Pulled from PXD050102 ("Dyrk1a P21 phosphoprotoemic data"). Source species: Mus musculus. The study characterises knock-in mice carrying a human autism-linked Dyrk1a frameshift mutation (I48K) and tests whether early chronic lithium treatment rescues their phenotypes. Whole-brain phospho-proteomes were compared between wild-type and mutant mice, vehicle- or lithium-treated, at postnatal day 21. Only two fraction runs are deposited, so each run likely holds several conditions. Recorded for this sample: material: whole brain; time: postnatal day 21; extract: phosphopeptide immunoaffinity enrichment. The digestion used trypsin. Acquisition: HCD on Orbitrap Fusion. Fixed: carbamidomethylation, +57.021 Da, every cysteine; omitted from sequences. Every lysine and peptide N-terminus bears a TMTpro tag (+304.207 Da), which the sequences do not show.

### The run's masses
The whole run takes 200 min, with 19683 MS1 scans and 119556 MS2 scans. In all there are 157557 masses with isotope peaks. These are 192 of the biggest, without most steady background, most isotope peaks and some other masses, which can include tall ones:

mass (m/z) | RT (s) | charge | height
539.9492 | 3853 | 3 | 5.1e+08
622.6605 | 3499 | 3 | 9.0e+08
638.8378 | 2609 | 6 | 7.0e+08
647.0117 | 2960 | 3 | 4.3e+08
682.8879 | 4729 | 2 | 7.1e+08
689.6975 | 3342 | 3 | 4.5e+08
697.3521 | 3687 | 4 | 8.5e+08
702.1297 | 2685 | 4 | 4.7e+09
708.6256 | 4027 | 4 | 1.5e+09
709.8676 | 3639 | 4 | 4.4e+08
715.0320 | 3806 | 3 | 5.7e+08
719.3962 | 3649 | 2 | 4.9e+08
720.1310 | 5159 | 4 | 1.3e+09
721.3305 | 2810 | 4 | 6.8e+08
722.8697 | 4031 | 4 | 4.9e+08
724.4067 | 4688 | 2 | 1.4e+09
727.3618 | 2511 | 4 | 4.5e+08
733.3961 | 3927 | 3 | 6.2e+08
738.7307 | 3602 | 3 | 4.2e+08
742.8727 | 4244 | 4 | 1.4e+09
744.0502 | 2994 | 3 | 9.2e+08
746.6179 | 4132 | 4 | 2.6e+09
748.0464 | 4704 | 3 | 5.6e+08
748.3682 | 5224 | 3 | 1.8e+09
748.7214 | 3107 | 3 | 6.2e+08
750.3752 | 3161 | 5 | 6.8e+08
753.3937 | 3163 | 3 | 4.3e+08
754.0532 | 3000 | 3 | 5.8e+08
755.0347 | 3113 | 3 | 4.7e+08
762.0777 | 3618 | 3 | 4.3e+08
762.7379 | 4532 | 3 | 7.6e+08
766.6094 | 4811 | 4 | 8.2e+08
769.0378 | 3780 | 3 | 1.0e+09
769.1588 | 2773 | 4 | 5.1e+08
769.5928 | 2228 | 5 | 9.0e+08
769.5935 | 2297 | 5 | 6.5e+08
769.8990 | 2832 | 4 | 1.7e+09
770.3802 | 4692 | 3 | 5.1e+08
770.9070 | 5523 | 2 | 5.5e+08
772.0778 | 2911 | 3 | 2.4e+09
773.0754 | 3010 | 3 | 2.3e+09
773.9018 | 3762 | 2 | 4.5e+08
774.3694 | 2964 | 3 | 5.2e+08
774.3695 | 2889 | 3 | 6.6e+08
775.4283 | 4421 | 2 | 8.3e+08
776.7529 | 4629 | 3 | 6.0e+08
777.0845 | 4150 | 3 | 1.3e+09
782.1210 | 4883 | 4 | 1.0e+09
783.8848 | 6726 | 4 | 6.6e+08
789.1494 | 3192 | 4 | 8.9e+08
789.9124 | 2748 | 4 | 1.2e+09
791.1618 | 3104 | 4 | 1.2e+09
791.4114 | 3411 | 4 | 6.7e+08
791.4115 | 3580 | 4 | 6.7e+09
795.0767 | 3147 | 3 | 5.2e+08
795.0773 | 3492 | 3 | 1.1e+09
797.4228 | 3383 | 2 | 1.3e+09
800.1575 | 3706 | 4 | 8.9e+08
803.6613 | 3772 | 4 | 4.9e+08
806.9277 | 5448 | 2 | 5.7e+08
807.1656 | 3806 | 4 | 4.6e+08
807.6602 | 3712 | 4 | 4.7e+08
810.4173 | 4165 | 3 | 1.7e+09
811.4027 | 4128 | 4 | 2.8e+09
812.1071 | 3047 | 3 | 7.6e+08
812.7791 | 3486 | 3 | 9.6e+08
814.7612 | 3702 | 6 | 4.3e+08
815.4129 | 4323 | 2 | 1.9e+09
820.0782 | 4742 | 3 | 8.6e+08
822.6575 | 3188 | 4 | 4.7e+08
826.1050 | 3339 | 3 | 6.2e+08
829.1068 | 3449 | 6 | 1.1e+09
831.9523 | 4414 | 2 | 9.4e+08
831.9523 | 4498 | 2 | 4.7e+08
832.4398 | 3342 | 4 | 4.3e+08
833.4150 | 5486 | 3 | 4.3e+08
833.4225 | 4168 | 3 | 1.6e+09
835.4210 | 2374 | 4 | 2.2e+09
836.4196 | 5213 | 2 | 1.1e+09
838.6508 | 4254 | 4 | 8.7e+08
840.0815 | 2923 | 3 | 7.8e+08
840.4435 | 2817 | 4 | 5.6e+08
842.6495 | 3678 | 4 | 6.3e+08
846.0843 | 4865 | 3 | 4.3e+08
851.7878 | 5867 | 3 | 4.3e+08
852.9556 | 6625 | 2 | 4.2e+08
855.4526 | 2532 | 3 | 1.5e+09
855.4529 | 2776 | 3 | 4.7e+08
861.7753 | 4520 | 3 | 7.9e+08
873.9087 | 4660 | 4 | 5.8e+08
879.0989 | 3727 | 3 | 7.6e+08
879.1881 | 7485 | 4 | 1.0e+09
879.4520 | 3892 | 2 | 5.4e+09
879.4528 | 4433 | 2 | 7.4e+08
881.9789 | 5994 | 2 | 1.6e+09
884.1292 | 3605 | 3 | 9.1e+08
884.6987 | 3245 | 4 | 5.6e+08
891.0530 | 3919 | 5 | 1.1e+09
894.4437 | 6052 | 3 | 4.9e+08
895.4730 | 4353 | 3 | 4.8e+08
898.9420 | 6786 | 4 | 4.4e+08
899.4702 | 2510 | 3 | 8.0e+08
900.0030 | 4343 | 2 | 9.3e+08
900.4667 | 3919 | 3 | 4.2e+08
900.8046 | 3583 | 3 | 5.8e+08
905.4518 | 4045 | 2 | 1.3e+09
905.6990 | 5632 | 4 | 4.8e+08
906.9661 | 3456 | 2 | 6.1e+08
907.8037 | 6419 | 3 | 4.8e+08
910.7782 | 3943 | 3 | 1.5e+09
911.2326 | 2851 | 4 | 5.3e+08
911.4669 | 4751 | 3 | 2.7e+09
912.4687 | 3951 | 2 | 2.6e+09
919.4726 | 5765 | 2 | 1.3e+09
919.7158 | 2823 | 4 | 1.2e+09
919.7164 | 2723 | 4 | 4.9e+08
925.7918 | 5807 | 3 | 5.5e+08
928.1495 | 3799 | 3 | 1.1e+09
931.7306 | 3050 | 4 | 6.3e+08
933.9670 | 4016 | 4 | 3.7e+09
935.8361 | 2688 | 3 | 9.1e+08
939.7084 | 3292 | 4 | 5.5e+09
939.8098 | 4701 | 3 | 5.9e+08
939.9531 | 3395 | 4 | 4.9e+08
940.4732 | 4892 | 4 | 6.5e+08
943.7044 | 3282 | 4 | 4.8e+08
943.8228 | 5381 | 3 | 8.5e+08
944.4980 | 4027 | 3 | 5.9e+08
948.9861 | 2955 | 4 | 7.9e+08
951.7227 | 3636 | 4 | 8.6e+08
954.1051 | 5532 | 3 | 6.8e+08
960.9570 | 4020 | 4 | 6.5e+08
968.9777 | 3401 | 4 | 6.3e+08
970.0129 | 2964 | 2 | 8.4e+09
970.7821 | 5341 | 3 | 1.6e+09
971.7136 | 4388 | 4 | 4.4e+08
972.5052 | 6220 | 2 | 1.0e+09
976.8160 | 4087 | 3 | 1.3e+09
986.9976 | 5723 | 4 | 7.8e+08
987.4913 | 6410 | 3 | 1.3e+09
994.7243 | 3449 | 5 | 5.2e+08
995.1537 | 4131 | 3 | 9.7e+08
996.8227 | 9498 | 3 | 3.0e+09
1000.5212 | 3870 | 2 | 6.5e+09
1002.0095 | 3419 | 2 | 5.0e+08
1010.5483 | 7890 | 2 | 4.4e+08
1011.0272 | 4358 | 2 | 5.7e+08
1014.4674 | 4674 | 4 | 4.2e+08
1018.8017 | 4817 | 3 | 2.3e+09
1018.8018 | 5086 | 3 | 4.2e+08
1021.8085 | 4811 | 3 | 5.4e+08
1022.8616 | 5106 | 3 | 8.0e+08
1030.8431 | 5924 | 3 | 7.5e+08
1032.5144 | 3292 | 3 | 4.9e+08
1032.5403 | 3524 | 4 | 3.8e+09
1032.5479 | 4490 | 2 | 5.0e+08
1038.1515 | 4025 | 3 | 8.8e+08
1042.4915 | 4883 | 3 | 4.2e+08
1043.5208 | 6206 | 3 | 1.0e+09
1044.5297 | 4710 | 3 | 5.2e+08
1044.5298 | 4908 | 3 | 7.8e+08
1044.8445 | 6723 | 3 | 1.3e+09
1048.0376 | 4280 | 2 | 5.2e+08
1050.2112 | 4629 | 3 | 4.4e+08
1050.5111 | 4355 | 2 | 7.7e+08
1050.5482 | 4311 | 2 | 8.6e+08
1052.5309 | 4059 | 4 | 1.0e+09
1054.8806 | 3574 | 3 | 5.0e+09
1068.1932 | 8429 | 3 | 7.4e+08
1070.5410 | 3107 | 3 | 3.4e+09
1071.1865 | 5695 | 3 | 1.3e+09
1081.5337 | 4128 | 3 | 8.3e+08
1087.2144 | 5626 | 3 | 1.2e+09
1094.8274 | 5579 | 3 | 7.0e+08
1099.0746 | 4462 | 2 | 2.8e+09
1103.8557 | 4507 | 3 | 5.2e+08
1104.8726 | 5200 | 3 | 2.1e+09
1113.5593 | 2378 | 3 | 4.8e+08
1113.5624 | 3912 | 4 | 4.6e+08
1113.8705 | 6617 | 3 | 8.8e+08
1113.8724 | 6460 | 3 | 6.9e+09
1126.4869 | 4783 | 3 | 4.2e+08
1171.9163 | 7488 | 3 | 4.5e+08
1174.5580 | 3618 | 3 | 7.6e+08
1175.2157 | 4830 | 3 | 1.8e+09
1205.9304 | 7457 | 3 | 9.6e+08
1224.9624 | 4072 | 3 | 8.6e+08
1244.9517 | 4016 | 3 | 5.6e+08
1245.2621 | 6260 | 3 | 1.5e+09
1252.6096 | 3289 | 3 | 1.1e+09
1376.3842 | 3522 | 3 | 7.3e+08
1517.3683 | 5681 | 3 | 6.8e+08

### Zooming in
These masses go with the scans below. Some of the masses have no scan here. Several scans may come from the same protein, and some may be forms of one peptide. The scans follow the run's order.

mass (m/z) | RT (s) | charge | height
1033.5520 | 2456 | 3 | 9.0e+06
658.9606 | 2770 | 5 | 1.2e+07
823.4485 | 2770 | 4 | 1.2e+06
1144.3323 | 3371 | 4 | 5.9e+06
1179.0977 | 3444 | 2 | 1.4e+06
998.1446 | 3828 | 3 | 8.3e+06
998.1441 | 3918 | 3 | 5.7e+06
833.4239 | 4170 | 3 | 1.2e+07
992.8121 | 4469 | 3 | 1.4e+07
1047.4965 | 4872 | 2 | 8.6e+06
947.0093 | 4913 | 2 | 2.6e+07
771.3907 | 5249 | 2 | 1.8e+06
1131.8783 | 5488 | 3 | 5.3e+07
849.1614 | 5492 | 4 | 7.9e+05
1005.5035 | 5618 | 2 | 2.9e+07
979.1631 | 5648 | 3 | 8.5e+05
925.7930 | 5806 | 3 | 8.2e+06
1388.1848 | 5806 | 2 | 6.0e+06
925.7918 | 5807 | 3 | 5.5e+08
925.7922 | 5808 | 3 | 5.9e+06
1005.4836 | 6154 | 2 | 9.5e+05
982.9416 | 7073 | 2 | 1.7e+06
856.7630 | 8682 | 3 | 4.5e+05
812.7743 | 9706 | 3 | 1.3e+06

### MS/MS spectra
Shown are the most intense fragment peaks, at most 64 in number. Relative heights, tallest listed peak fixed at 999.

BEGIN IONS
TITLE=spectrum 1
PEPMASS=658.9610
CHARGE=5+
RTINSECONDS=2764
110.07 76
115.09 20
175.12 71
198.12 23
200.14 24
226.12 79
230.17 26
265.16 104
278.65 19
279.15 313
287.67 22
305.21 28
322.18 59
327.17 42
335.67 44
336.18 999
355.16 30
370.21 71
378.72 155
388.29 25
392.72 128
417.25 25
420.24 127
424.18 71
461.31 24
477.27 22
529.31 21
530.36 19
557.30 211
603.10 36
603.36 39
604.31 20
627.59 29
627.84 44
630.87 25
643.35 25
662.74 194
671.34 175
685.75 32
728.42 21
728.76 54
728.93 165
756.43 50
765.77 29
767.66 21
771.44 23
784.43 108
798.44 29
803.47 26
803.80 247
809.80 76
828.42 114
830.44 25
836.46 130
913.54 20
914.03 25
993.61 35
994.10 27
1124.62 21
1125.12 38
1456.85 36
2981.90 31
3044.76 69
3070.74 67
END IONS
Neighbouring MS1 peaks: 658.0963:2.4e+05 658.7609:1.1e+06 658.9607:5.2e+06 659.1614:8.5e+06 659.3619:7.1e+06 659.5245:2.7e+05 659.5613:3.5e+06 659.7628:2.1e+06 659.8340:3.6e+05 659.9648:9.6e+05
Peptide matches:
#1 DHNIPQES[+79.9663]PKPVKPQGELER (prob. 99%)
Source protein: Myosin-10 (Myh10, Q5SV64)
Identified fragments: y1 at 175.12 | y3 at 417.25 | y7 at 828.42 | y8(2+) at 630.87 | y10 at 1456.85 | y10(2+) at 728.93 | y12(2+) at 993.61 | y12(3+) at 662.74 | y16(3+) at 836.46 | b1 at 420.24 | b2 at 557.30 | b2(2+) at 279.15 | b3 at 671.34 | b3(2+) at 336.18 | b4 at 784.43 | b4(2+) at 392.72 | b3-H2O(2+) at 327.17 | b8-H3PO4(2+) at 604.31 | a2 at 529.31 | a3 at 643.35 | a4 at 756.43 | int PQ-CO at 198.12 | int PQ at 226.12 | int PQE at 355.16 | int PK at 530.36 | Imm-H at 110.07 | cleaved tag at 305.21

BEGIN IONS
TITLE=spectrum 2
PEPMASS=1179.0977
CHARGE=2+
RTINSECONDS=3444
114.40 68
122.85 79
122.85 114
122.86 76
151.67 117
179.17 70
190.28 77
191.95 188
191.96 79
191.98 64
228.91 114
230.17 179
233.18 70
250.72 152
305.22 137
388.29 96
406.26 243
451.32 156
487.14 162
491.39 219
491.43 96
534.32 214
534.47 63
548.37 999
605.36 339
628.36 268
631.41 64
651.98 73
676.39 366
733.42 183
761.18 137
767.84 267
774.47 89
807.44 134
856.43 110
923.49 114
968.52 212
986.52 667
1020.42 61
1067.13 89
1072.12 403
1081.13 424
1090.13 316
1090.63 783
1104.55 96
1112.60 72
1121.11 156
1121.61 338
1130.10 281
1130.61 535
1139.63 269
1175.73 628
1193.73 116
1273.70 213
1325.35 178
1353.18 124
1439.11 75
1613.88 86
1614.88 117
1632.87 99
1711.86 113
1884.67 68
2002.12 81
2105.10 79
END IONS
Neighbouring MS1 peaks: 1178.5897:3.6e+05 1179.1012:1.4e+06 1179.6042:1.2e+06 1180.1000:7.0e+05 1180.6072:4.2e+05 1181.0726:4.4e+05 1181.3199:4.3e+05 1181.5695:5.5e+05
Peptide matches:
#1 TQAAGPSS[+79.9663]PPRPPT[+79.9663]PK (prob. 95%)
Source protein: DNA repair protein XRCC1 (Xrcc1, Q60596)
Identified fragments: y1 at 451.32 | y2 at 548.37 | y5 at 923.49 | y8 at 1273.70 | b1 at 406.26 | b2 at 534.32 | b3 at 605.36 | b4 at 676.39 | b5 at 733.42 | y3-H3PO4 at 631.41 | y8-H3PO4 at 1175.73 | b8-H3PO4 at 986.52 | b14-H3PO4 at 1711.86 | b14-H3PO4(2+) at 856.43 | precursor-H3PO4(2+) at 1130.10 | cleaved tag at 305.22 | precursor-H3PO4(2+) 13C at 1130.61

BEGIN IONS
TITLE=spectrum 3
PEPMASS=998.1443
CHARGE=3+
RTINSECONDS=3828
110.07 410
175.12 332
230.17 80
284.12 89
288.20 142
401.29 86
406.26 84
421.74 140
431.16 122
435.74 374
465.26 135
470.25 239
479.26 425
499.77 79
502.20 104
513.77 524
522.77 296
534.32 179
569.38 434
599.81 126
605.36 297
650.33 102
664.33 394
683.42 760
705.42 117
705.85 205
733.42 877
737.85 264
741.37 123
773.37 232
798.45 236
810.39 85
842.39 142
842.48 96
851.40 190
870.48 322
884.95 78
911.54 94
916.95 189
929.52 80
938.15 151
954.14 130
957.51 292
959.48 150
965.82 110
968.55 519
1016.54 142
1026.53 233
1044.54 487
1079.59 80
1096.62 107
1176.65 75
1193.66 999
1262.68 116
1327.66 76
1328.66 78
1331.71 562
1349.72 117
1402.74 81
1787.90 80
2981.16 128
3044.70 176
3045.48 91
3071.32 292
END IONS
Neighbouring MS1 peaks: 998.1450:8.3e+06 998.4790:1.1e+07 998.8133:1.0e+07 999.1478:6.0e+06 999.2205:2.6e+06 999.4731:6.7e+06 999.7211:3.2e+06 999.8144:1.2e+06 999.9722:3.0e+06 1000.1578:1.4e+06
Peptide matches:
#1 TQAQHSSPGEM[+15.9949]ASS[+79.9663]PQGLDNPALLR (prob. 95%)
Source protein: Protein DDI1 homolog 2 (Ddi2, A2ADY9)
Identified fragments: y1 at 175.12 | y2 at 288.20 | y3 at 401.29 | y5 at 569.38 | y6 at 683.42 | y7 at 798.45 | y8 at 911.54 | y9 at 968.55 | y10 at 1096.62 | y11 at 1193.66 | b1 at 406.26 | b2 at 534.32 | b3 at 605.36 | b4 at 733.42 | b5 at 870.48 | b5(2+) at 435.74 | b6 at 957.51 | b6(2+) at 479.26 | b7 at 1044.54 | b7(2+) at 522.77 | b9(2+) at 599.81 | b10 at 1327.66 | b10(2+) at 664.33 | b11(2+) at 737.85 | b12(2+) at 773.37 | y10-NH3 at 1079.59 | y11-NH3 at 1176.65 | y12-H3PO4 at 1262.68 | y13-H3PO4 at 1349.72 | b6-H2O(2+) at 470.25 | b7-H2O at 1026.53 | b7-H2O(2+) at 513.77 | b14-H3PO4(2+) at 851.40 | a4 at 705.42 | a5 at 842.48 | a6 at 929.52 | a7 at 1016.54 | int PGE at 284.12 | int PGEM[+15.9949] at 431.16 | int PGEM[+15.9949]A at 502.20 | Imm-H at 110.07 | b10 13C at 1328.66

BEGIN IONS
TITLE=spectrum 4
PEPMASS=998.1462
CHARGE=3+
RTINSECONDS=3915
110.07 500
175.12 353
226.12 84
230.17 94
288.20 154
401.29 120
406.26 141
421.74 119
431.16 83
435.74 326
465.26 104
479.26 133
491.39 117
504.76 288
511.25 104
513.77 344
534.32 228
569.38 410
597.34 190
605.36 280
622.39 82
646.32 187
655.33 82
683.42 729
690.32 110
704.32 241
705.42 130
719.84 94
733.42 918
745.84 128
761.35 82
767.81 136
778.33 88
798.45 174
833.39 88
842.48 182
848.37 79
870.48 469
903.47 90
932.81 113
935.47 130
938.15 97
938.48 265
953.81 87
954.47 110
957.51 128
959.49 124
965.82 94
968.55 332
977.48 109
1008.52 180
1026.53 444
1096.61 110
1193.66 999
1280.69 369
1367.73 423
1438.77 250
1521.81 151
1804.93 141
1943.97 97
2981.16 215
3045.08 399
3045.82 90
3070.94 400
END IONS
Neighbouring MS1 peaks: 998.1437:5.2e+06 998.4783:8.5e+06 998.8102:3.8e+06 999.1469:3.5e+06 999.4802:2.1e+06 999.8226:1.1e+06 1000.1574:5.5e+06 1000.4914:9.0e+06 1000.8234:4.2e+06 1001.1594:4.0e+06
Same precursor as scan 3. A modification may sit on another residue here, which would move the fragments between the two sites. Recurring here: scan 3's y2, y3, y5, y6, y7, y9, y10 and y11.
Peptide matches:
#1 TQAQHSS[+79.9663]PGEM[+15.9949]ASSPQGLDNPALLR (prob. 99%)
Source protein: Protein DDI1 homolog 2 (Ddi2, A2ADY9)
Identified fragments: y1 at 175.12 | y2 at 288.20 | y3 at 401.29 | y5 at 569.38 | y6 at 683.42 | y7 at 798.45 | y9 at 968.55 | y10 at 1096.61 | y11 at 1193.66 | y11(2+) at 597.34 | y12 at 1280.69 | y13 at 1367.73 | y14 at 1438.77 | b1 at 406.26 | b2 at 534.32 | b3 at 605.36 | b4 at 733.42 | b5 at 870.48 | b5(2+) at 435.74 | b6 at 957.51 | b6(2+) at 479.26 | b10(2+) at 704.32 | y15-CH4SO at 1521.81 | y18-CH4SO at 1804.93 | b7-H3PO4 at 1026.53 | b7-H3PO4(2+) at 513.77 | b10-H3PO4(2+) at 655.33 | a4 at 705.42 | a5 at 842.48 | int PQ at 226.12 | int PGEM[+15.9949] at 431.16 | int PQGLD at 511.25 | Imm-H at 110.07

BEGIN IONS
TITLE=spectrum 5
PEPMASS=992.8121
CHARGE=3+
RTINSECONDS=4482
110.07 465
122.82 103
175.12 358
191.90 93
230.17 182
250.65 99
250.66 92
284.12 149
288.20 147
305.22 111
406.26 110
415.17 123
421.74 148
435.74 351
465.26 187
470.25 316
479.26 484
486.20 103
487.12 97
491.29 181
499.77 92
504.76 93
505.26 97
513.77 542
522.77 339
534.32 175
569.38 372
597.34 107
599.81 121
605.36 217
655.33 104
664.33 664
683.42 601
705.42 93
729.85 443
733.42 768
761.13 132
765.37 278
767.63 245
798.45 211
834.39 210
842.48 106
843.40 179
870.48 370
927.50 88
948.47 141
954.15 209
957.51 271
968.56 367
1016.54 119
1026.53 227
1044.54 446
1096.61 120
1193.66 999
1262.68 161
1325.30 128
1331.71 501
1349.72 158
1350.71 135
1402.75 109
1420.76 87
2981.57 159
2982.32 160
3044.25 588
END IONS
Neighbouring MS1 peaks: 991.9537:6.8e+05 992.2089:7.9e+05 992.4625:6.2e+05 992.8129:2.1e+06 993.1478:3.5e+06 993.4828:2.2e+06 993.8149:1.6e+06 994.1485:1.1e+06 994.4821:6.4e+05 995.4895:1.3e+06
Relative to scan 3, the neutral mass is about 16.00 Da lighter. Shared peaks include scan 3's y1, y2, y5, y6, y7, y9, y10 and y11. Shifted by that mass, divided by the ion's charge: scan 3's b11(2+) to 729.85, b12(2+) to 765.37.
Peptide matches:
#1 TQAQHSSPGEMASS[+79.9663]PQGLDNPALLR (prob. 95%)
Source protein: Protein DDI1 homolog 2 (Ddi2, A2ADY9)
Identified fragments: y1 at 175.12 | y2 at 288.20 | y5 at 569.38 | y6 at 683.42 | y7 at 798.45 | y9 at 968.56 | y10 at 1096.61 | y11 at 1193.66 | y11(2+) at 597.34 | b1 at 406.26 | b2 at 534.32 | b3 at 605.36 | b4 at 733.42 | b5 at 870.48 | b5(2+) at 435.74 | b6 at 957.51 | b6(2+) at 479.26 | b7 at 1044.54 | b7(2+) at 522.77 | b9(2+) at 599.81 | b10(2+) at 664.33 | b11(2+) at 729.85 | b12(2+) at 765.37 | y12-H3PO4 at 1262.68 | y13-H3PO4 at 1349.72 | y14-H3PO4 at 1420.76 | b6-H2O(2+) at 470.25 | b7-H2O at 1026.53 | b7-H2O(2+) at 513.77 | b10-H2O(2+) at 655.33 | b14-H3PO4(2+) at 843.40 | a4 at 705.42 | a5 at 842.48 | a7 at 1016.54 | int PGE at 284.12 | int PGEM at 415.17 | int PGEMA at 486.20 | Imm-H at 110.07 | cleaved tag at 305.22

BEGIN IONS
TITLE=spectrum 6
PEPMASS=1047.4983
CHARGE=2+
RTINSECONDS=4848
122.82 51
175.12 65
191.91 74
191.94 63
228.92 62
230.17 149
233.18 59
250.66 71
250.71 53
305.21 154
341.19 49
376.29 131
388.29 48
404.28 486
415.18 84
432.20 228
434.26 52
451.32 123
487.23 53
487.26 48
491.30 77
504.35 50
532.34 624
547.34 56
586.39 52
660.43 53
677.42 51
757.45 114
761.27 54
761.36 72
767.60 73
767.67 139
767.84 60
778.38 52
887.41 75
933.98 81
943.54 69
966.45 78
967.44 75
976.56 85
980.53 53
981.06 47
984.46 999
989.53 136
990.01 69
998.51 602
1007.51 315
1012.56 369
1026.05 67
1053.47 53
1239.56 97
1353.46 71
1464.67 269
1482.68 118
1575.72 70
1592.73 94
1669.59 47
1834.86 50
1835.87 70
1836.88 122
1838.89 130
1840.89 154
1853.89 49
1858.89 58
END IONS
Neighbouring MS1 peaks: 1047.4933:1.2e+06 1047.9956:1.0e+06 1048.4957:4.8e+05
Peptide matches:
#1 VQPQWS[+79.9663]PPAGTEPCR (prob. 99%)
Source protein: Cysteine--tRNA ligase, cytoplasmic (Cars1, Q9ER72)
Identified fragments: y1 at 175.12 | y3 at 432.20 | y8 at 887.41 | y9 at 984.46 | b1 at 404.28 | b2 at 532.34 | b4 at 757.45 | b5 at 943.54 | y3-NH3 at 415.18 | y9-H2O at 966.45 | y9-NH3 at 967.44 | y10-H3PO4 at 1053.47 | y11-H3PO4 at 1239.56 | y13-H3PO4 at 1464.67 | y14-H3PO4 at 1592.73 | b6-H3PO4 at 1012.56 | a1 at 376.29 | a2 at 504.35 | precursor-H3PO4(2+) at 998.51 | cleaved tag at 305.21

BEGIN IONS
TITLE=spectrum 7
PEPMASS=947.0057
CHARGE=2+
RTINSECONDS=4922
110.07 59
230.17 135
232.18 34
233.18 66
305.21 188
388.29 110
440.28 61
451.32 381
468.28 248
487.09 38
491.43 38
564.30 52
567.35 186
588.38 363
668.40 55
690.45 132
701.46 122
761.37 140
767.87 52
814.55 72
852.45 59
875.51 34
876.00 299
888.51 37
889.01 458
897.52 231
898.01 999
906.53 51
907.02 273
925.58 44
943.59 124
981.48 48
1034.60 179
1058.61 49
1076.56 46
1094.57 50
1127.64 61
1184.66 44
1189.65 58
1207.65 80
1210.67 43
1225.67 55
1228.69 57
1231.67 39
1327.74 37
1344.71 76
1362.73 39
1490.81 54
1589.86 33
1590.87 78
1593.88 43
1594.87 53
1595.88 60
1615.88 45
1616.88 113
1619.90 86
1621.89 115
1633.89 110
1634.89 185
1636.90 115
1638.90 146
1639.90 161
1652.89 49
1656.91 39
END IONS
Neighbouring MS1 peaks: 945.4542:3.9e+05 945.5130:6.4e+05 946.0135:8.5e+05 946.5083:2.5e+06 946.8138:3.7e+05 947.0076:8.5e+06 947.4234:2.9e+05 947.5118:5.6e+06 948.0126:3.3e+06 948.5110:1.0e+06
Peptide matches:
#1 YVTS[+79.9663]DELLHK (prob. 99%)
Source protein: Prickle-like protein 2 (Prickle2, Q80Y24)
Identified fragments: y1 at 451.32 | y2 at 588.38 | y3 at 701.46 | y4 at 814.55 | y5 at 943.59 | y6 at 1058.61 | b1 at 468.28 | b2 at 567.35 | b3 at 668.40 | y5-H2O at 925.58 | y7-H3PO4 at 1127.64 | y8-H3PO4 at 1228.69 | b5-H3PO4 at 852.45 | b7-H3PO4 at 1094.57 | b8-H3PO4 at 1207.65 | b9-H3PO4 at 1344.71 | a1 at 440.28 | precursor-H3PO4(2+) at 898.01 | Imm-H at 110.07 | cleaved tag at 305.21

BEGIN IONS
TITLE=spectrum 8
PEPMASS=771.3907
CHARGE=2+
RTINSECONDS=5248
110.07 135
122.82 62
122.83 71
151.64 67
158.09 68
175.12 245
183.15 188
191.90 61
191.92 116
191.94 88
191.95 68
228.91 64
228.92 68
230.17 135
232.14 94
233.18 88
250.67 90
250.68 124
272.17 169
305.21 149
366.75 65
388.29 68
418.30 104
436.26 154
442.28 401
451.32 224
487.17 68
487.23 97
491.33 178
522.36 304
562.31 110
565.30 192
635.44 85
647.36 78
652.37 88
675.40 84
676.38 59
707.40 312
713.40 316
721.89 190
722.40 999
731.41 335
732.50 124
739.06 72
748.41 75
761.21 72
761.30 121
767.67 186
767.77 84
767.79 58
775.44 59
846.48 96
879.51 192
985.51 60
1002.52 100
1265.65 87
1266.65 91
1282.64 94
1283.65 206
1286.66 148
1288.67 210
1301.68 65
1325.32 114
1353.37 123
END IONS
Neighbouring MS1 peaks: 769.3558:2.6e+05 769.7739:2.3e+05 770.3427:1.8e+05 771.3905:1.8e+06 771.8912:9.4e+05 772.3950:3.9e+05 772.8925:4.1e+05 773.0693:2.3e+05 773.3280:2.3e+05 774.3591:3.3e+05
Peptide matches:
#1 MEPLASS[+79.9663]PLGR (prob. 95%)
#2 MEPLAS[+79.9663]SPLGR (prob. 5%)
These differ only in where the modification sits.
Source protein: Nuclear receptor coactivator 3 (Ncoa3, O09000)
Identified fragments, taking the likeliest candidate: y1 at 175.12 | y2 at 232.14 | y4 at 442.28 | b1 at 436.26 | b2 at 565.30 | b4 at 775.44 | b5 at 846.48 | y1-NH3 at 158.09 | y9-H3PO4 at 879.51 | b7-H3PO4 at 1002.52 | precursor-H3PO4(2+) at 722.40 | cleaved tag at 305.21

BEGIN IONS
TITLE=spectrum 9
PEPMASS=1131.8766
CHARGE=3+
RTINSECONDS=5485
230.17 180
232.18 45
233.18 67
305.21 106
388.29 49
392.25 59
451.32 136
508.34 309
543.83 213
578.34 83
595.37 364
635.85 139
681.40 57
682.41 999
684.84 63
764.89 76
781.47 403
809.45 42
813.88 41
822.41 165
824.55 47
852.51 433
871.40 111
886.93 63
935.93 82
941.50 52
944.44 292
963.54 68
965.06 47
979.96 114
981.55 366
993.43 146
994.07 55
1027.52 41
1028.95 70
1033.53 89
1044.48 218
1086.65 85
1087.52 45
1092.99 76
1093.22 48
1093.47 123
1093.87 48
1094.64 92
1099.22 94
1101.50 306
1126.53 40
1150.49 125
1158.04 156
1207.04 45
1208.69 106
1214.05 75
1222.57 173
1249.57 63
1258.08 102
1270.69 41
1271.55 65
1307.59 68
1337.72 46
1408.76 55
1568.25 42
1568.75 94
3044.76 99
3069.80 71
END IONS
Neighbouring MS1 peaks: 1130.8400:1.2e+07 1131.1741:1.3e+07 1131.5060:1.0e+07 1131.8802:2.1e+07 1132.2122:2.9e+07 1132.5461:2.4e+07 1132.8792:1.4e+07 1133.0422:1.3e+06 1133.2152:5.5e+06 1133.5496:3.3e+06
Peptide matches:
#1 SKFDS[+79.9663]DEEDEDAENLEAVSSGK (prob. 99%)
Source protein: Arginine/serine-rich protein PNISR (Pnisr, A2AJT4)
Identified fragments: y1 at 451.32 | y2 at 508.34 | y3 at 595.37 | y4 at 682.41 | y5 at 781.47 | y6 at 852.51 | y7 at 981.55 | y8 at 1094.64 | y9 at 1208.69 | y10 at 1337.72 | y11 at 1408.76 | b1 at 392.25 | b2 at 824.55 | b4 at 1086.65 | b4(2+) at 543.83 | b6(2+) at 684.84 | b8(2+) at 813.88 | b9(2+) at 871.40 | b11(2+) at 993.43 | b12(2+) at 1028.95 | b13(2+) at 1093.47 | b14(2+) at 1150.49 | b15(2+) at 1207.04 | b16(2+) at 1271.55 | y7-H2O at 963.54 | b6-H3PO4 at 1270.69 | b6-H3PO4(2+) at 635.85 | b8-H3PO4(2+) at 764.89 | b9-H3PO4(2+) at 822.41 | b10-H3PO4(2+) at 886.93 | b11-H3PO4(2+) at 944.44 | b12-H3PO4(2+) at 979.96 | b13-H3PO4(2+) at 1044.48 | b14-H3PO4(2+) at 1101.50 | b15-H3PO4(2+) at 1158.04 | b16-H3PO4(2+) at 1222.57 | b17-H3PO4(2+) at 1258.08 | precursor-H3PO4(3+) at 1099.22 | cleaved tag at 305.21

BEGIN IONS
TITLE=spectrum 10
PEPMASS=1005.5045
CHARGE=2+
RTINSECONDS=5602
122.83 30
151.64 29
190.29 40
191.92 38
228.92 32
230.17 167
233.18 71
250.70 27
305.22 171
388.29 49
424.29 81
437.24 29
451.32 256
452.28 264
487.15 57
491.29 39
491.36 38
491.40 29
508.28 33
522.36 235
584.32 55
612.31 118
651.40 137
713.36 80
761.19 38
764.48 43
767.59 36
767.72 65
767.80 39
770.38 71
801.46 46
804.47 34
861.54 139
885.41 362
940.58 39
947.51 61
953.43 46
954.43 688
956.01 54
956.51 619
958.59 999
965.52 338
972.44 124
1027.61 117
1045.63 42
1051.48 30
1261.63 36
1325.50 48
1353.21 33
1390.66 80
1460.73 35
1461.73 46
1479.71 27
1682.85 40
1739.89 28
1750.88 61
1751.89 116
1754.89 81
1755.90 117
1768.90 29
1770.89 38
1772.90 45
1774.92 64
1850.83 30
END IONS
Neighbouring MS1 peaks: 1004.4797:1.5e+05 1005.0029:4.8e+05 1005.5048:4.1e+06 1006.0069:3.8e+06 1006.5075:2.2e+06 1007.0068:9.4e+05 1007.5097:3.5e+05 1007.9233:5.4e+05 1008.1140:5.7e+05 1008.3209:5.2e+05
Peptide matches:
#1 FCTGDS[+79.9663]PPLEAK (prob. 99%)
Source protein: Ankyrin repeat domain-containing protein SOWAHC (Sowahc, Q8C0J6)
Identified fragments: y1 at 451.32 | y2 at 522.36 | y3 at 651.40 | y4 at 764.48 | y5 at 861.54 | y6 at 958.59 | b1 at 452.28 | b2 at 612.31 | b3 at 713.36 | b4 at 770.38 | b5 at 885.41 | y6-H2O at 940.58 | y7-H3PO4 at 1027.61 | y11-H3PO4 at 1460.73 | b6-H3PO4 at 954.43 | b7-H3PO4 at 1051.48 | b9-H3PO4 at 1261.63 | b10-H3PO4 at 1390.66 | a1 at 424.29 | a2 at 584.32 | precursor-H3PO4(2+) at 956.51 | int PPLE at 437.24 | int PPLEA at 508.28 | cleaved tag at 305.22 | y11-H3PO4 13C at 1461.73

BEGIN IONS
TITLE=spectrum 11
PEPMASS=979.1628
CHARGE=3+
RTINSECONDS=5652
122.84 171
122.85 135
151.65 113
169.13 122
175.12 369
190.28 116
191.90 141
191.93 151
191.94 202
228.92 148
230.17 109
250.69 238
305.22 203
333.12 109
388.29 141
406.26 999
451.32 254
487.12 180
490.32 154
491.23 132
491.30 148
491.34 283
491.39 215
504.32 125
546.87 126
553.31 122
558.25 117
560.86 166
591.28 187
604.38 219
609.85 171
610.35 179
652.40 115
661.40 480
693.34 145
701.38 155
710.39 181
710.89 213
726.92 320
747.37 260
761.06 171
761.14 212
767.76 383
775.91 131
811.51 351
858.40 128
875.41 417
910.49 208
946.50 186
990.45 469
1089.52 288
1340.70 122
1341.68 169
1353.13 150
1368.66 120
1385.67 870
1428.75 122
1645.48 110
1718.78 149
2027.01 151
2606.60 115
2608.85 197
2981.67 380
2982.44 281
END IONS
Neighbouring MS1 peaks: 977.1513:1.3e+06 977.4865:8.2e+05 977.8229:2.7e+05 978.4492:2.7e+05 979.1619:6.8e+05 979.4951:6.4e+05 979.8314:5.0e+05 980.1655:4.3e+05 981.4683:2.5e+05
Peptide matches:
#1 RLPAS[+79.9663]PVISNMPAQVDQGVATEDR (prob. 99%)
Source protein: SH3 domain-binding protein 1 (Sh3bp1, P55194)
Identified fragments: y1 at 175.12 | y5 at 591.28 | y7 at 747.37 | y9 at 990.45 | y10 at 1089.52 | y13 at 1385.67 | y13(2+) at 693.34 | y19 at 2027.01 | b7(2+) at 553.31 | b8(2+) at 609.85 | b10(2+) at 710.39 | b11(2+) at 775.91 | y8-NH3 at 858.40 | b5-H3PO4 at 811.51 | b5-H3PO4(2+) at 406.26 | b7-H3PO4(2+) at 504.32 | b8-H3PO4(2+) at 560.86 | b9-H3PO4(2+) at 604.38 | b10-H3PO4(2+) at 661.40 | b10-H2O(2+) at 701.38 | b11-H3PO4(2+) at 726.92 | precursor-H3PO4(3+) at 946.50 | int SNM at 333.12 | cleaved tag at 305.22 | b8(2+) 13C at 610.35 | b10(2+) 13C at 710.89

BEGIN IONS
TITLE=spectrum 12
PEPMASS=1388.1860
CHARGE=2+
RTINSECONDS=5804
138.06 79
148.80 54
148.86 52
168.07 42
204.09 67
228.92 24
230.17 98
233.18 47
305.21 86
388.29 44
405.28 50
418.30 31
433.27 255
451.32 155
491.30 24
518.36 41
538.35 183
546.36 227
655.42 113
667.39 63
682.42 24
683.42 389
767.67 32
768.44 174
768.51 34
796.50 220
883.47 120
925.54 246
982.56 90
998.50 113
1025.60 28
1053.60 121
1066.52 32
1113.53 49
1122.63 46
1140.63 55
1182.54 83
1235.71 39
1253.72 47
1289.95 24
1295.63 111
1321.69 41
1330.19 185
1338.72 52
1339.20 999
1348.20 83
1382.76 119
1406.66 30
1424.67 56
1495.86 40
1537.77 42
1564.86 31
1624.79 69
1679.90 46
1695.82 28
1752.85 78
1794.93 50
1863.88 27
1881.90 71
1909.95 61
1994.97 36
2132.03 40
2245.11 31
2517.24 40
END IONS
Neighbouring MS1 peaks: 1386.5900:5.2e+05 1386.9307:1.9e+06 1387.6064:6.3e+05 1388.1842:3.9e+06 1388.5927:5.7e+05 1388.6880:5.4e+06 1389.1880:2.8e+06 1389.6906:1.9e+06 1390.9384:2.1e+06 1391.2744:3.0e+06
Peptide matches:
#1 QLHIEGASLELS[+79.9663]DDDTESK (prob. 99%)
Source protein: Myosin-10 (Myh10, Q5SV64)
Identified fragments: y1 at 451.32 | y2 at 538.35 | y3 at 667.39 | y4 at 768.44 | y5 at 883.47 | y6 at 998.50 | y7 at 1113.53 | b1 at 433.27 | b2 at 546.36 | b3 at 683.42 | b4 at 796.50 | b5 at 925.54 | b6 at 982.56 | b7 at 1053.60 | b8 at 1140.63 | b9 at 1253.72 | b10 at 1382.76 | b11 at 1495.86 | y8-H3PO4 at 1182.54 | y9-H3PO4 at 1295.63 | y10-H3PO4 at 1424.67 | y11-H3PO4 at 1537.77 | y12-H3PO4 at 1624.79 | y13-H3PO4 at 1695.82 | y14-H3PO4 at 1752.85 | y15-H3PO4 at 1881.90 | y16-H3PO4 at 1994.97 | y17-H3PO4 at 2132.03 | y17-H3PO4(2+) at 1066.52 | y18-H3PO4 at 2245.11 | b8-H2O at 1122.63 | b9-H2O at 1235.71 | b12-H3PO4 at 1564.86 | b13-H3PO4 at 1679.90 | b14-H3PO4 at 1794.93 | b15-H3PO4 at 1909.95 | a1 at 405.28 | a2 at 518.36 | a3 at 655.42 | a4 at 768.51 | a7 at 1025.60 | precursor-H3PO4(2+) at 1339.20 | cleaved tag at 305.21

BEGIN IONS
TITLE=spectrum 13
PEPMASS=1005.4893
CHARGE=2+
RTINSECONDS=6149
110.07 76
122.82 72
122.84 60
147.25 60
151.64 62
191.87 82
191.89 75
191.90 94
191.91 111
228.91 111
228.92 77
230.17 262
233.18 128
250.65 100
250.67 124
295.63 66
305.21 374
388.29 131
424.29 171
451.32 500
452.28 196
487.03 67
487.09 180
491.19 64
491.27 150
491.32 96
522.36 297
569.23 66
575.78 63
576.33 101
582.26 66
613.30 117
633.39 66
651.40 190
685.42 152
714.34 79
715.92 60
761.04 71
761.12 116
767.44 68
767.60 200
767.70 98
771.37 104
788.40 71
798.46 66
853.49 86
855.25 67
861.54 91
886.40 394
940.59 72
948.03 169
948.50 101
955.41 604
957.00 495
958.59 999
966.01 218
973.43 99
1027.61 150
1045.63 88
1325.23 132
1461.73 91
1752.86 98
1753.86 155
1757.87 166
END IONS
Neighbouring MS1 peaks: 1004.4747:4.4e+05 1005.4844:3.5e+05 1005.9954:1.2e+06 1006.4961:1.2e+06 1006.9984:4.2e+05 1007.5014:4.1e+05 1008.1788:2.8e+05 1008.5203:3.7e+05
Same precursor as scan 10, but 9 min later. Recurring here: scan 10's b1, y1, y2, y3, y5 and y6.
Peptide matches:
#1 FCTGDS[+79.9663]PPLEAK (prob. 70%)
#2 FCT[+79.9663]GDSPPLEAK (prob. 20%)
These differ only in where the modification sits.
Source protein: Ankyrin repeat domain-containing protein SOWAHC (Sowahc, Q8C0J6)
Identified fragments, taking the likeliest candidate: y1 at 451.32 | y2 at 522.36 | y3 at 651.40 | y5 at 861.54 | y6 at 958.59 | b1 at 452.28 | y3-H2O at 633.39 | y6-H2O at 940.59 | y7-H3PO4 at 1027.61 | a1 at 424.29 | cleaved tag at 305.21

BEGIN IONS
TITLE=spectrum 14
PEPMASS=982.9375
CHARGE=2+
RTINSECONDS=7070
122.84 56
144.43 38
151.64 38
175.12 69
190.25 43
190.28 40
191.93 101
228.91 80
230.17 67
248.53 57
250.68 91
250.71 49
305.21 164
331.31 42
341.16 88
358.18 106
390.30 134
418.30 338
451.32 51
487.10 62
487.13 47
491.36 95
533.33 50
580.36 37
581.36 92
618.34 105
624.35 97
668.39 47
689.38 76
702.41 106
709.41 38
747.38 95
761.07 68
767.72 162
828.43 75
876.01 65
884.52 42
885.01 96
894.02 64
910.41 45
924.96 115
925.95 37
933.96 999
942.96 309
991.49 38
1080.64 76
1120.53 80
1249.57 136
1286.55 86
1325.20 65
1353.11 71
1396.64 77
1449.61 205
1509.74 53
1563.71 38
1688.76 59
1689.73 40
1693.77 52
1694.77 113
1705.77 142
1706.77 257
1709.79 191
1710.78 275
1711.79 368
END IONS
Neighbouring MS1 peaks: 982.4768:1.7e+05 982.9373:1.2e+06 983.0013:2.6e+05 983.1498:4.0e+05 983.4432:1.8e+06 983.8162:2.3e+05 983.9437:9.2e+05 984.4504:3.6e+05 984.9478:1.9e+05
Peptide matches: no reliable match

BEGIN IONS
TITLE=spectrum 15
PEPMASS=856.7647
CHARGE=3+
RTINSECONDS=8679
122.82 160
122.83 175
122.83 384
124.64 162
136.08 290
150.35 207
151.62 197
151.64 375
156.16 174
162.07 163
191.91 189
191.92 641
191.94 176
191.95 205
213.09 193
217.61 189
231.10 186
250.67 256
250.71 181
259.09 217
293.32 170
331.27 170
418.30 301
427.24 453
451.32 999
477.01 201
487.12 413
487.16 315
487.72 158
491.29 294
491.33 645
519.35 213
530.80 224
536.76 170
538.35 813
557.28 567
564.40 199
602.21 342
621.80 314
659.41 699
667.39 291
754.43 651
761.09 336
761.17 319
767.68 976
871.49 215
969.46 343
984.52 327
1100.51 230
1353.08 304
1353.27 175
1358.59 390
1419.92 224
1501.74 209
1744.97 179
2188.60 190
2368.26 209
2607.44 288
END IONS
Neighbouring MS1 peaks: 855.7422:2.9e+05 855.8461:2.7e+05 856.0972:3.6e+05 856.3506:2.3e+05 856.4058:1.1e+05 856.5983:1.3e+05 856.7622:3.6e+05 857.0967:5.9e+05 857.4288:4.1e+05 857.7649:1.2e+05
Peptide matches:
#1 ITS[+79.9663]APDMEEILTESESK (prob. 98%)
Source protein: Translin-associated protein X (Tsnax, Q9QZE7)
Identified fragments: y1 at 451.32 | y2 at 538.35 | y3 at 667.39 | y4 at 754.43 | y6 at 984.52 | b1 at 418.30 | b2 at 519.35 | b6 at 969.46 | b7 at 1100.51 | b9 at 1358.59 | b4-H3PO4 at 659.41 | b6-H3PO4 at 871.49 | int PDMEE at 602.21

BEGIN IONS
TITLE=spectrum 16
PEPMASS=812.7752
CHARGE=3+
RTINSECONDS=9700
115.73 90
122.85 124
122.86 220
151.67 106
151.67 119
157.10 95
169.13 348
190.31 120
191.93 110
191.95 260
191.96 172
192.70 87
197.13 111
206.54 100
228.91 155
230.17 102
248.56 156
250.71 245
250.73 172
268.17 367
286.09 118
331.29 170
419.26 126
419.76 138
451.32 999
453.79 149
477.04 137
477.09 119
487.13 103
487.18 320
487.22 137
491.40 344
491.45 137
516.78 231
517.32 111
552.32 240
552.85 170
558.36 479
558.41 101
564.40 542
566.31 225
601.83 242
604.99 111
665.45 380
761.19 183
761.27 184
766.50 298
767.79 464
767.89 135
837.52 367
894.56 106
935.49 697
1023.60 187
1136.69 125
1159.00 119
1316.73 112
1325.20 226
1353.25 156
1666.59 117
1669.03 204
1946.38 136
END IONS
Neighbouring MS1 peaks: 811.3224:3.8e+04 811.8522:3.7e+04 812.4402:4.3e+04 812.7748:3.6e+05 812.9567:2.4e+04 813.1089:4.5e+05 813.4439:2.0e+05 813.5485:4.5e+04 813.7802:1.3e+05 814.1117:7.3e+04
Peptide matches:
#1 ALS[+79.9663]PLS[+79.9663]PVAIEQTTLK (prob. 99%)
Source protein: Zinc finger protein 521 (Znf521, Q6KAS7)
Identified fragments: y1 at 451.32 | y2 at 564.40 | y3 at 665.45 | y4 at 766.50 | y5 at 894.56 | y6 at 1023.60 | y7 at 1136.69 | b3-H3PO4 at 558.36 | b6-H3PO4 at 935.49 | int PVA at 268.17

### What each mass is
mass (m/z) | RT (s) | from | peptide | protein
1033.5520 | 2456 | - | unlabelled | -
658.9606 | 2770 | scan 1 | DHNIPQES[+79.9663]PKPVKPQGELER | Myh10
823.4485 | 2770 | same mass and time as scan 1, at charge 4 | DHNIPQES[+79.9663]PKPVKPQGELER | Myh10
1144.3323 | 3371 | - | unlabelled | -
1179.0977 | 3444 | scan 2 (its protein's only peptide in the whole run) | TQAAGPSS[+79.9663]PPRPPT[+79.9663]PK | Xrcc1 (rests on one peptide)
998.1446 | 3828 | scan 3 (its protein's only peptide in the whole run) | TQAQHSSPGEM[+15.9949]ASS[+79.9663]PQGLDNPALLR | Ddi2 (rests on one peptide)
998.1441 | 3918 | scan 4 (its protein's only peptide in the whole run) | TQAQHSS[+79.9663]PGEM[+15.9949]ASSPQGLDNPALLR | Ddi2 (rests on one peptide)
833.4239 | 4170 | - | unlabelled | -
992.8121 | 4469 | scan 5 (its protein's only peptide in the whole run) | TQAQHSSPGEMASS[+79.9663]PQGLDNPALLR | Ddi2 (rests on one peptide)
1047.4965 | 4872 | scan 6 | VQPQWS[+79.9663]PPAGTEPCR | Cars1
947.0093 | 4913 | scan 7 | YVTS[+79.9663]DELLHK | Prickle2
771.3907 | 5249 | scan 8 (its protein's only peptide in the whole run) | MEPLASS[+79.9663]PLGR (site uncertain) | Ncoa3 (rests on one peptide)
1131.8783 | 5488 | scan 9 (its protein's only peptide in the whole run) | SKFDS[+79.9663]DEEDEDAENLEAVSSGK | Pnisr (rests on one peptide)
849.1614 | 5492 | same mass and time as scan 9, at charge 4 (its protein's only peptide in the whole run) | SKFDS[+79.9663]DEEDEDAENLEAVSSGK | Pnisr (rests on one peptide)
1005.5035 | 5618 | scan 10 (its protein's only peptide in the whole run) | FCTGDS[+79.9663]PPLEAK | Sowahc (rests on one peptide)
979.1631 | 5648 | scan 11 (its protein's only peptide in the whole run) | RLPAS[+79.9663]PVISNMPAQVDQGVATEDR | Sh3bp1 (rests on one peptide)
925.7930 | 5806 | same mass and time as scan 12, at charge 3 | QLHIEGASLELS[+79.9663]DDDTESK | Myh10
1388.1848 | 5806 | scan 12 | QLHIEGASLELS[+79.9663]DDDTESK | Myh10
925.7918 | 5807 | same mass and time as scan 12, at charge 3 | QLHIEGASLELS[+79.9663]DDDTESK | Myh10
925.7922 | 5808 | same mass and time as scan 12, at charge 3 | QLHIEGASLELS[+79.9663]DDDTESK | Myh10
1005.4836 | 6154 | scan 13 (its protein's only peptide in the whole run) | FCTGDS[+79.9663]PPLEAK (site uncertain) | Sowahc (rests on one peptide)
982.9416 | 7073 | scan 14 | unlabelled | -
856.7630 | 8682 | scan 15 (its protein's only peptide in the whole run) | ITS[+79.9663]APDMEEILTESESK | Tsnax (rests on one peptide)
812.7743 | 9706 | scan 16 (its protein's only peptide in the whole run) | ALS[+79.9663]PLS[+79.9663]PVAIEQTTLK | Znf521 (rests on one peptide)

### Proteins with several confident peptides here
- Scans 1 and 12: 2 peptides of Myosin-10 (Myh10, Q5SV64). These scans cover residues 207-226 and 1976-1994 of its 2007 residues.